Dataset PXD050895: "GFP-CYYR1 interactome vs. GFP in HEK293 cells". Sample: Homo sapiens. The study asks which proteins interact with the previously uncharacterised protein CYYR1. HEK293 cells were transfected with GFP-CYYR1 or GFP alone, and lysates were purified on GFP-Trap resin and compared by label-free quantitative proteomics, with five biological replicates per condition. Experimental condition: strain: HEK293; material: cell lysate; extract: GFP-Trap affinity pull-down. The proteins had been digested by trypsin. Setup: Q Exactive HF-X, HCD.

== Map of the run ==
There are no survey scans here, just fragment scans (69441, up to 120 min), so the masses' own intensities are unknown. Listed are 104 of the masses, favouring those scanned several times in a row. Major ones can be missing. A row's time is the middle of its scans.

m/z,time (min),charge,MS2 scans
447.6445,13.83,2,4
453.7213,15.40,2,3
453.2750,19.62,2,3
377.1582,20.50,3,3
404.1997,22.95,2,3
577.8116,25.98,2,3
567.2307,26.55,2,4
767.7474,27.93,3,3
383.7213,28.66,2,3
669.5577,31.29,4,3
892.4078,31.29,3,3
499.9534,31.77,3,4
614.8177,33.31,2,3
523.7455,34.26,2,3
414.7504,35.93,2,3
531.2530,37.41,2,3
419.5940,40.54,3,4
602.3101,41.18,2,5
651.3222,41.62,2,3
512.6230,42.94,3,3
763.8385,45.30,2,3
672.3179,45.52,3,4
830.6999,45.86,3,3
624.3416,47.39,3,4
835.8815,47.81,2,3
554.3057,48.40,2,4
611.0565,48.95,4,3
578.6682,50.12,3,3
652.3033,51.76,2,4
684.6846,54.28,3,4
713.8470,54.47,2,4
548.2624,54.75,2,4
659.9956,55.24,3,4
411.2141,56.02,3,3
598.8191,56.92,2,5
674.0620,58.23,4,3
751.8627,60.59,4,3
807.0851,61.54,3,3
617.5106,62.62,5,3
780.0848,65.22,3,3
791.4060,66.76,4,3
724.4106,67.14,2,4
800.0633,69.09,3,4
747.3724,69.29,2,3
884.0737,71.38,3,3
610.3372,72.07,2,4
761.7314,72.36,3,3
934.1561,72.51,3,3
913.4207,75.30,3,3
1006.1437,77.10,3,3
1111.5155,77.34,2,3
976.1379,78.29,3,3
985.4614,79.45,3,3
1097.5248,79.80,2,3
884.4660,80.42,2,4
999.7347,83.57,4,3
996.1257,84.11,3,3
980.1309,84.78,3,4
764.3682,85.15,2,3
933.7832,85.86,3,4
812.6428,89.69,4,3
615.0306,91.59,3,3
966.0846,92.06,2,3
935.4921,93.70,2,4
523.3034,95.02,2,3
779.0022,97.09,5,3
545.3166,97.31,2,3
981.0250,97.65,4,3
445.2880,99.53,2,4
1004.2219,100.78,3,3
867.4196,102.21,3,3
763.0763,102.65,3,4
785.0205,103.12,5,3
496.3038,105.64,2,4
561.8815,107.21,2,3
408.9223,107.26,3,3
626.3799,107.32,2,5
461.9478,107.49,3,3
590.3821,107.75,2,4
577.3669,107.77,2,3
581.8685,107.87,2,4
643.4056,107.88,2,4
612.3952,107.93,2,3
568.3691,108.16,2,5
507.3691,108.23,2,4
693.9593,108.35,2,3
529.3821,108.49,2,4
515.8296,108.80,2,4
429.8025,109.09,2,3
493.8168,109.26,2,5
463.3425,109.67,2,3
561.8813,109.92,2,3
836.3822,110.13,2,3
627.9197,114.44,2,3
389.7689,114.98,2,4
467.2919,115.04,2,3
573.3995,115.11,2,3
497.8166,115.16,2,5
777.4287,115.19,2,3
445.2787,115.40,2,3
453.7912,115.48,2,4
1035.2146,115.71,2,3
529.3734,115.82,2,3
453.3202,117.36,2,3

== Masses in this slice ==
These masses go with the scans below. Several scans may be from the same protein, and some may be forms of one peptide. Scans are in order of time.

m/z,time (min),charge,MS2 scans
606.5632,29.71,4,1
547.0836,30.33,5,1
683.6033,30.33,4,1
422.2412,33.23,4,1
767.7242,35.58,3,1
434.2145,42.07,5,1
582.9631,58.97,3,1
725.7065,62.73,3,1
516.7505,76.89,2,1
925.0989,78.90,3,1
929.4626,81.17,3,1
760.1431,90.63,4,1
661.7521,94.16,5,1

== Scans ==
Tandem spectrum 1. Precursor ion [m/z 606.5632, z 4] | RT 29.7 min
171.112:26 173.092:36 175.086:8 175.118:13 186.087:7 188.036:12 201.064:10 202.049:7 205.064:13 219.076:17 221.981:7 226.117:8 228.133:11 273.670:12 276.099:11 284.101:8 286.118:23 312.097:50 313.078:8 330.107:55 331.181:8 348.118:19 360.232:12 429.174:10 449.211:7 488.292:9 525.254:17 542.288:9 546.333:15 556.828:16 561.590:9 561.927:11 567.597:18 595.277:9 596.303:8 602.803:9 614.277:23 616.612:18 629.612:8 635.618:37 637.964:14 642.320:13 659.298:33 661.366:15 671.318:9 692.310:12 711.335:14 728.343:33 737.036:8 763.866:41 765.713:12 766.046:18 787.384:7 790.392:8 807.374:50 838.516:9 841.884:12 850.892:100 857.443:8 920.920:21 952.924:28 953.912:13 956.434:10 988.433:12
First choice: KSGVSDHWALDDHHALHLTRK (0.90)
Protein: Methylcrotonoyl-CoA carboxylase beta chain, mitochondrial (MCCC2, Q9HCC0)
Explained peaks:
m/z 449.211: b8²⁺
m/z 488.292: y8²⁺
m/z 556.828: y9²⁺
m/z 711.335: b7
m/z 765.713: y20³⁺
m/z 766.046: y20³⁺ isotope
m/z 838.516: y7

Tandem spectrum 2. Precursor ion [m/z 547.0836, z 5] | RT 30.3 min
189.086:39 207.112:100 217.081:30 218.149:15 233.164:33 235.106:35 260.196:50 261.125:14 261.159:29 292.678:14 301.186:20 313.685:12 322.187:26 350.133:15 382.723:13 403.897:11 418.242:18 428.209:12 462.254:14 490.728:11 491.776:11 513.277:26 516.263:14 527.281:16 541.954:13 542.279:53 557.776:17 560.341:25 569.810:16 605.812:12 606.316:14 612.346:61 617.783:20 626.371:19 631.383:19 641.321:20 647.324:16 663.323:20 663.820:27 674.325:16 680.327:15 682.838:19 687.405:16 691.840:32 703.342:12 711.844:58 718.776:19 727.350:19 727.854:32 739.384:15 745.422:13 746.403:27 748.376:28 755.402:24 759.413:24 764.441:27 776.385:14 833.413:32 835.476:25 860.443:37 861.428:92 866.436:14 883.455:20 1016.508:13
First choice: LAHPNKPKDHVFLCEGEEPKSDLK (0.90)
Protein: Jupiter microtubule associated homolog 2 (JPT2, Q9H910)
Explained peaks:
m/z 260.196: y2
m/z 322.187: b3
m/z 462.254: y4
m/z 569.810: b10²⁺
m/z 617.783: y11²⁺
m/z 674.325: y12²⁺
m/z 687.405: y6

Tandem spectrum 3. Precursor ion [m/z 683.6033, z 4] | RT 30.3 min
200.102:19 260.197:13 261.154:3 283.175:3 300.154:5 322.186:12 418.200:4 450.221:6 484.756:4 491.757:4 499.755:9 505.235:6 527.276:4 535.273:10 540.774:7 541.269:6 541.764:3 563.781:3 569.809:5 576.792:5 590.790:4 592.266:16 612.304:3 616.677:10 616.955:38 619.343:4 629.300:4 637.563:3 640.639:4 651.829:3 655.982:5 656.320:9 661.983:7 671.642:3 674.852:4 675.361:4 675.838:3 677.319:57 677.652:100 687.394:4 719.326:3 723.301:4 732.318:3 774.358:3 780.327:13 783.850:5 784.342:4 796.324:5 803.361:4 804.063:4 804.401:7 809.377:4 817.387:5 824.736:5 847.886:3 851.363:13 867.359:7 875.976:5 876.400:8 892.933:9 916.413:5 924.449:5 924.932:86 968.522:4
Same neutral mass as scan 2, at another charge and at about the same time. The peaks in common include scan 2's b3, b10²⁺, y2 and y6.
First choice: LAHPNKPKDHVFLCEGEEPKSDLK (0.60); other (0.40)
Protein: Jupiter microtubule associated homolog 2 (JPT2, Q9H910), if the peptide is right
Explained peaks:
m/z 260.197: y2
m/z 322.186: b3
m/z 569.809: b10²⁺
m/z 619.343: b11²⁺
m/z 687.394: y6
m/z 824.736: b22³⁺

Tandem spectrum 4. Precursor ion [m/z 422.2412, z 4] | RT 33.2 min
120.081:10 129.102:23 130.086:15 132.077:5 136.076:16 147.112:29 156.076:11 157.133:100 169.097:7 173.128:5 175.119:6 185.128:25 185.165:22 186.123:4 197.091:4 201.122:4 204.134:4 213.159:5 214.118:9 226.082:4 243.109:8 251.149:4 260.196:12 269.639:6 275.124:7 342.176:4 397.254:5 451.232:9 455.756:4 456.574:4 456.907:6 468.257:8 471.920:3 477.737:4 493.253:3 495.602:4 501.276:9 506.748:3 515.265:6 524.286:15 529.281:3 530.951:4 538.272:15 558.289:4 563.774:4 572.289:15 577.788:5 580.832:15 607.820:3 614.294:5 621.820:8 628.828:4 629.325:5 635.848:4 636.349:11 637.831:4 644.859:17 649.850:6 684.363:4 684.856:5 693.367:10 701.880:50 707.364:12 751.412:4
First choice: ALVNQLHERVEHIK (0.99)
Protein: Methylcrotonoyl-CoA carboxylase beta chain, mitochondrial (MCCC2, Q9HCC0)
Explained peaks:
m/z 129.102: y1-H2O
m/z 130.086: y1-NH3
m/z 147.112: y1
m/z 157.133: a2
m/z 185.128: b2
m/z 185.165: LV-CO internal
m/z 186.123: VN-CO internal
m/z 213.159: LV internal
m/z 214.118: VN internal
m/z 243.109: NQ internal
m/z 251.149: LH internal
m/z 260.196: y2
m/z 342.176: VNQ internal
m/z 397.254: y3
m/z 455.756: y7²⁺
m/z 468.257: y11³⁺
m/z 493.253: NQLH internal
m/z 501.276: y12³⁺
m/z 524.286: y8²⁺
m/z 580.832: b10²⁺
m/z 635.848: y10-H2O²⁺
m/z 636.349: b11-H2O²⁺
m/z 644.859: y10²⁺
m/z 693.367: y11-NH3²⁺
m/z 701.880: y11²⁺
m/z 751.412: y12²⁺

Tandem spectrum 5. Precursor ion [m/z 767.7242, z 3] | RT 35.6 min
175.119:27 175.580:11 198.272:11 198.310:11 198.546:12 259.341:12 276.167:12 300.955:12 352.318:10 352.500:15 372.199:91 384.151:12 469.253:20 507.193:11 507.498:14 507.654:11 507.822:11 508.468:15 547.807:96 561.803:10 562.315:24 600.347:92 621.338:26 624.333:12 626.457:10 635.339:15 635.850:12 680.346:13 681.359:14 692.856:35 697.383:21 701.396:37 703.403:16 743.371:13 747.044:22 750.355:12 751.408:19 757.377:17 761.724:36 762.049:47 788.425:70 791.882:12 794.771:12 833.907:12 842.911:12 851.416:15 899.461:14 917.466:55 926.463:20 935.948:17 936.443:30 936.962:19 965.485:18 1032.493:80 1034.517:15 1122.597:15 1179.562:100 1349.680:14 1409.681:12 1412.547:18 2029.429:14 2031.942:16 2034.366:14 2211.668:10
First choice: RTNPPGGKGSGIFDESTPVQTR (0.99)
Protein: Jupiter microtubule associated homolog 2 (JPT2, Q9H910)
Explained peaks:
m/z 175.119: y1
m/z 276.167: y2
m/z 372.199: b3
m/z 469.253: b4
m/z 561.803: b12²⁺
m/z 600.347: y5
m/z 635.339: b13²⁺
m/z 680.346: b7
m/z 692.856: b14²⁺
m/z 701.396: y6
m/z 757.377: b15²⁺
m/z 761.724: p-H2O³⁺
m/z 762.049: p-NH3³⁺
m/z 788.425: y7
m/z 791.882: b16-H2O²⁺
m/z 842.911: b17-NH3²⁺
m/z 851.416: b17²⁺
m/z 899.461: y8-H2O
m/z 917.466: y8
m/z 965.485: y19²⁺
m/z 1032.493: y9
m/z 1122.597: b12
m/z 1179.562: y10
m/z 1349.680: y12

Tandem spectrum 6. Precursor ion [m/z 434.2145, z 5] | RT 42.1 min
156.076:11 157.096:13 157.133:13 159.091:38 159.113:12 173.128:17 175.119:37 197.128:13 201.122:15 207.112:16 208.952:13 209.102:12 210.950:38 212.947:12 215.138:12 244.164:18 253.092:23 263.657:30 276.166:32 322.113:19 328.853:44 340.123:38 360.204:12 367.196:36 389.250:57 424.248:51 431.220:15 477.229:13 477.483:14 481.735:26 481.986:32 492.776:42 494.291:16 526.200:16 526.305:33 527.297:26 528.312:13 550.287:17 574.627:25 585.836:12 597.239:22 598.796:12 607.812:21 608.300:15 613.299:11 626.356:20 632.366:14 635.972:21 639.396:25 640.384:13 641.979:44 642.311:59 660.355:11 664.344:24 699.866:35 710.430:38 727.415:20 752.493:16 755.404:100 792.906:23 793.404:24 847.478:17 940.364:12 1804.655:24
First choice: SGVSDHWALDDHHALHLTR (0.99)
Protein: Methylcrotonoyl-CoA carboxylase beta chain, mitochondrial (MCCC2, Q9HCC0)
Explained peaks:
m/z 157.096: GV internal
m/z 159.091: immonium W
m/z 175.119: y1
m/z 197.128: LT-H2O internal
m/z 209.102: HA internal
m/z 215.138: LT internal
m/z 253.092: DH internal
m/z 263.657: y4²⁺
m/z 276.166: y2
m/z 322.113: SDH-H2O internal
m/z 328.853: y8³⁺
m/z 340.123: SDH internal
m/z 367.196: y9³⁺
m/z 389.250: y3
m/z 424.248: y7²⁺
m/z 477.229: b9²⁺
m/z 492.776: y8²⁺
m/z 526.200: SDHW internal
m/z 526.305: y4
m/z 550.287: y9²⁺
m/z 574.627: y14³⁺
m/z 598.796: y10-H2O²⁺
m/z 607.812: y10²⁺
m/z 639.396: y5
m/z 641.979: y16³⁺
m/z 642.311: y16³⁺ isotope
m/z 664.344: y11²⁺
m/z 699.866: y12²⁺
m/z 710.430: y6
m/z 792.906: y13²⁺
m/z 793.404: y13²⁺ isotope
m/z 847.478: y7

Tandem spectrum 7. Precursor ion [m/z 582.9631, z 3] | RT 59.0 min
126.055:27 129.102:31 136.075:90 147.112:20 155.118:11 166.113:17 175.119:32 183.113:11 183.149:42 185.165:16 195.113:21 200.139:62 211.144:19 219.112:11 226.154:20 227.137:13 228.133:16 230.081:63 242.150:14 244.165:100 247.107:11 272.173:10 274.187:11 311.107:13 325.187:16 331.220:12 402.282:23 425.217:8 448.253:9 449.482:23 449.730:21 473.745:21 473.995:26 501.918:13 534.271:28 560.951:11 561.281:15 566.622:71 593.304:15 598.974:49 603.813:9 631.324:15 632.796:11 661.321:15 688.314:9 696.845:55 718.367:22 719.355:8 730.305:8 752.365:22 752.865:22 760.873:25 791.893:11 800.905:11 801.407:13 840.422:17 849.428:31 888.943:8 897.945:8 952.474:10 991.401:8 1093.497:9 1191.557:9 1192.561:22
First choice: [+42.0106]-ALQADFDRAAEDVRK (0.90)
Protein: Acyl-CoA-binding domain-containing protein 7 (ACBD7, Q8N6N7)
Explained peaks:
m/z 129.102: y1-H2O
m/z 147.112: y1
m/z 227.137: b2
m/z 402.282: y3
m/z 603.813: y10²⁺
m/z 661.321: y11²⁺
m/z 696.845: y12²⁺
m/z 752.365: y13-NH3²⁺
m/z 752.865: y13-NH3²⁺ isotope
m/z 760.873: y13²⁺
m/z 791.893: b14-H2O²⁺

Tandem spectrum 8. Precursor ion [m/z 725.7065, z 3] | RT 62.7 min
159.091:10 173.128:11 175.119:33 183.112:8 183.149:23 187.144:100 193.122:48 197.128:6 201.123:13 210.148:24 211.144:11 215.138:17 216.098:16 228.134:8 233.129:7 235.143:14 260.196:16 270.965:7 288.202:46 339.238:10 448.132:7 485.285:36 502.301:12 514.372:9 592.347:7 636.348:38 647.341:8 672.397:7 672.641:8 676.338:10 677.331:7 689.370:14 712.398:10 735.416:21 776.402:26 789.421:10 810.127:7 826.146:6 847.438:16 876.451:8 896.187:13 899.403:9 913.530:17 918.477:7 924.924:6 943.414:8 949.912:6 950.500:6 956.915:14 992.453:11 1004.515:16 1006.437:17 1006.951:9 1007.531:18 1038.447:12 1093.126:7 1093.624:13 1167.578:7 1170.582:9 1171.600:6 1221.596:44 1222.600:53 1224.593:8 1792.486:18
First choice: RVGFESLSQYGSQVGYQIR as its M+1 isotope (0.99)
Protein: Probable ATP-dependent RNA helicase DHX34 (DHX34, Q14147)
Explained peaks:
m/z 175.119: y1
m/z 288.202: y2
m/z 636.348: y5
m/z 676.338: b6
m/z 735.416: y6
m/z 789.421: b7
m/z 876.451: b8
m/z 950.500: y8
m/z 1004.515: b9
m/z 1007.531: y9
m/z 1167.578: b10
m/z 1170.582: y10
m/z 1224.593: b11

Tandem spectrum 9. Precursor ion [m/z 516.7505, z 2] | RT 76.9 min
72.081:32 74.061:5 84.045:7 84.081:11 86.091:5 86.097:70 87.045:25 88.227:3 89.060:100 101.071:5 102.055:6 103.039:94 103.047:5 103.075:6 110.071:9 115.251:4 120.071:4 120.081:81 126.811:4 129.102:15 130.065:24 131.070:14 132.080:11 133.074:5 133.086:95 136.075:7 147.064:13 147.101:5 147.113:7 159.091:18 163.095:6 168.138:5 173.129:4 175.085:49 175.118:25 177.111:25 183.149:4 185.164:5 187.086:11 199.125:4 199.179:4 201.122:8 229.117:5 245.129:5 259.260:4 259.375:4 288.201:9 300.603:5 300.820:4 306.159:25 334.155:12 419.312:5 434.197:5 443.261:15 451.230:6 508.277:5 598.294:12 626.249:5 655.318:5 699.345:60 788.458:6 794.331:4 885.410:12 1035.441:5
First choice: FWTFFER (0.99)
Protein: Probable ATP-dependent RNA helicase DHX34 (DHX34, Q14147)
Explained peaks:
m/z 74.061: immonium T
m/z 84.045: immonium E-H2O
m/z 102.055: immonium E
m/z 120.081: immonium F
m/z 159.091: immonium W
m/z 175.118: y1
m/z 306.159: a2
m/z 334.155: b2
m/z 434.197: y3-NH3
m/z 451.230: y3
m/z 598.294: y4
m/z 699.345: y5
m/z 885.410: y6

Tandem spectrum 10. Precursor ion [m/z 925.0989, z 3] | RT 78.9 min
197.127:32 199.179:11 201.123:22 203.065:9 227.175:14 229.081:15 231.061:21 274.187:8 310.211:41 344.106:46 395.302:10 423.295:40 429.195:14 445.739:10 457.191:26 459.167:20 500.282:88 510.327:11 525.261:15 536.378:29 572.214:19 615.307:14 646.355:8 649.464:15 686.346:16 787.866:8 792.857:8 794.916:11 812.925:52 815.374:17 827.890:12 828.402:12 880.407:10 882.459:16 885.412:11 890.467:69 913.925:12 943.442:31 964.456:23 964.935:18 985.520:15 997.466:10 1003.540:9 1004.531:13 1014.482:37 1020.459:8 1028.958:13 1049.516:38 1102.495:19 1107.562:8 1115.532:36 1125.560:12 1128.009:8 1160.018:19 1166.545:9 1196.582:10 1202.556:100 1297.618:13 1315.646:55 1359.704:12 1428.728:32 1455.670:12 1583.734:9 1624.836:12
First choice: no peptide assigned
Some peaks fit a peptide that may have been co-isolated: LLPVLLSTAQEADPEVR, 2+, precursor 926.01. Ions: b2 227.175, y2 274.187, b4 423.295, y4 500.282, b5 536.378, y5 615.307, b6 649.464, y6 686.346, y8 943.442, y9 1014.482, y10 1115.532, y12 1315.646, y13 1428.728

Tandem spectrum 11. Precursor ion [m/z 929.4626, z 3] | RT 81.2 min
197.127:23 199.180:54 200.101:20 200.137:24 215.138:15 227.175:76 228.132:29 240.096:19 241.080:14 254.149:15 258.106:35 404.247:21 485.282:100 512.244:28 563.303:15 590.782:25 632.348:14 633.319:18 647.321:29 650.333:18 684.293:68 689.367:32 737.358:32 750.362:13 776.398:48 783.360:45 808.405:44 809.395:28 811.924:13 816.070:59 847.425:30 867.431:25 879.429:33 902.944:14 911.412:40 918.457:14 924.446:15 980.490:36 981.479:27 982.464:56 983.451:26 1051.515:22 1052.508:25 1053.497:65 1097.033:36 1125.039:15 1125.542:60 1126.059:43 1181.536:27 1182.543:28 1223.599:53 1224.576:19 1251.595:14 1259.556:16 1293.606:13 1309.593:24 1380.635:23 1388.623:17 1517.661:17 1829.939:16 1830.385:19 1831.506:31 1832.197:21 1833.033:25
First choice: [-17.0265]-QFKELLEDHGLLAGAQAAQVGDSYSR (0.90)
Protein: Probable ATP-dependent RNA helicase DHX34 (DHX34, Q14147)
Explained peaks:
m/z 200.101: AGA internal
m/z 512.244: y4
m/z 590.782: b10²⁺
m/z 647.321: b11²⁺
m/z 684.293: y6
m/z 783.360: y7
m/z 867.431: b16²⁺
m/z 902.944: b17²⁺
m/z 911.412: y8
m/z 982.464: y9
m/z 1053.497: y10
m/z 1181.536: y11
m/z 1182.543: y11 isotope
m/z 1309.593: y13
m/z 1380.635: y14

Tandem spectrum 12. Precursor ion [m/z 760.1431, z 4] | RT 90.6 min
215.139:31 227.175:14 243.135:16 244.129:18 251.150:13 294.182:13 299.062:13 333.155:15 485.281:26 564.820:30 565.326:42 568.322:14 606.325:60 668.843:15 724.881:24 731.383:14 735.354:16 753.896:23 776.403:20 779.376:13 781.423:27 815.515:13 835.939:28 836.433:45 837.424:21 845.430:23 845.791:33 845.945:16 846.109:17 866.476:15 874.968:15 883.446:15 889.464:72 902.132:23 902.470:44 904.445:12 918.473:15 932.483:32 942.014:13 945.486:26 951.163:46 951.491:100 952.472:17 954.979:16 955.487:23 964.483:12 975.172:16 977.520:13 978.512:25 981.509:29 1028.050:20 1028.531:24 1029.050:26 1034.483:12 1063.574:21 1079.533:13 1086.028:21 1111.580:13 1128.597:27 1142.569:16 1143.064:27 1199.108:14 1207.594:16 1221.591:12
First choice: NAFGLHLIDFMSEILKQKDTEPTNFK as its M+1 isotope (0.99)
Protein: Condensin complex subunit 2 (NCAPH, Q15003)
Explained peaks:
m/z 294.182: y2
m/z 333.155: b3
m/z 606.325: y5
m/z 724.881: y12²⁺
m/z 735.354: y6
m/z 781.423: y13²⁺
m/z 837.424: y14-NH3²⁺
m/z 845.430: y21³⁺
m/z 845.945: y14²⁺
m/z 866.476: b8
m/z 889.464: y15²⁺
m/z 902.132: y23³⁺
m/z 902.470: y23³⁺ isotope
m/z 951.163: y24³⁺
m/z 951.491: y24³⁺ isotope
m/z 954.979: y16²⁺
m/z 955.487: y16²⁺ isotope
m/z 964.483: b9-NH3
m/z 981.509: b9
m/z 1028.531: y17²⁺
m/z 1079.533: y9
m/z 1086.028: y18²⁺
m/z 1128.597: b10
m/z 1142.569: y19²⁺
m/z 1143.064: b20-NH3²⁺
m/z 1199.108: y20²⁺
m/z 1207.594: y10

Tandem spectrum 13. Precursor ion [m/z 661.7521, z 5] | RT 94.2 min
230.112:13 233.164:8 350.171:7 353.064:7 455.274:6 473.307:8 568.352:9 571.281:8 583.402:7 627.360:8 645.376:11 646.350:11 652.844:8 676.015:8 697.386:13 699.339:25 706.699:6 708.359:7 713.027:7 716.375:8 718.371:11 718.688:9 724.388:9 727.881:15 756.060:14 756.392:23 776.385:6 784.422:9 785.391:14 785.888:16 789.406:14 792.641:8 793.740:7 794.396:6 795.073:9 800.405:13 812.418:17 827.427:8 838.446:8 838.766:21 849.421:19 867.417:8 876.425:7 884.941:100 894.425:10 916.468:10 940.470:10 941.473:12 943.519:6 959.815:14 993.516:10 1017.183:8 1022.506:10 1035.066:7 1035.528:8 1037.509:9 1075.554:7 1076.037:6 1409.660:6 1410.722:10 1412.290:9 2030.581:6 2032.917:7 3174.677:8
First choice: GRDLEQILTQYTTFVKPAFEEFCLPTKK as its M+2 isotope (0.60); other (0.40)
Protein: Uridine-cytidine kinase 1 (UCK1, Q9HA47), if the peptide is right
Explained peaks:
m/z 350.171: b6²⁺
m/z 473.307: y4
m/z 571.281: b5
m/z 699.339: b6
m/z 784.422: a7
m/z 794.396: b7-H2O
m/z 812.418: b7
m/z 993.516: y17²⁺

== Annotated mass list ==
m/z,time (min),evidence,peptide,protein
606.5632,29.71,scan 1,KSGVSDHWALDDHHALHLTRK,MCCC2
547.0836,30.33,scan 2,LAHPNKPKDHVFLCEGEEPKSDLK,JPT2
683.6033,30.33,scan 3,LAHPNKPKDHVFLCEGEEPKSDLK (uncertain),"JPT2, if the peptide is right"
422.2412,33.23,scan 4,ALVNQLHERVEHIK,MCCC2
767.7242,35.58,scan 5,RTNPPGGKGSGIFDESTPVQTR,JPT2
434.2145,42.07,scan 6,SGVSDHWALDDHHALHLTR,MCCC2
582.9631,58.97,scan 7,[+42.0106]-ALQADFDRAAEDVRK,ACBD7
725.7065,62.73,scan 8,RVGFESLSQYGSQVGYQIR as its M+1 isotope,DHX34
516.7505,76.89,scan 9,FWTFFER,DHX34
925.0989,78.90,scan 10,unknown,-
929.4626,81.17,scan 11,[-17.0265]-QFKELLEDHGLLAGAQAAQVGDSYSR,DHX34
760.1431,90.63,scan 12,NAFGLHLIDFMSEILKQKDTEPTNFK as its M+1 isotope,NCAPH
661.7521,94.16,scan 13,GRDLEQILTQYTTFVKPAFEEFCLPTKK as its M+2 isotope (uncertain),"UCK1, if the peptide is right"

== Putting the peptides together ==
- Scans 1, 4 and 6: 3 peptides of Methylcrotonoyl-CoA carboxylase beta chain, mitochondrial (MCCC2, Q9HCC0). These scans cover residues 51-64 and 269-289 of its 563 residues.
- Scans 2 and 5: 2 peptides of Jupiter microtubule associated homolog 2 (JPT2, Q9H910). These scans cover residues 60-81 and 105-128 of its 190 residues. Scan 3 may belong here too.
- Scans 8, 9 and 11: 3 peptides of Probable ATP-dependent RNA helicase DHX34 (DHX34, Q14147). These scans cover residues 60-66, 223-241 and 686-711 of its 1143 residues.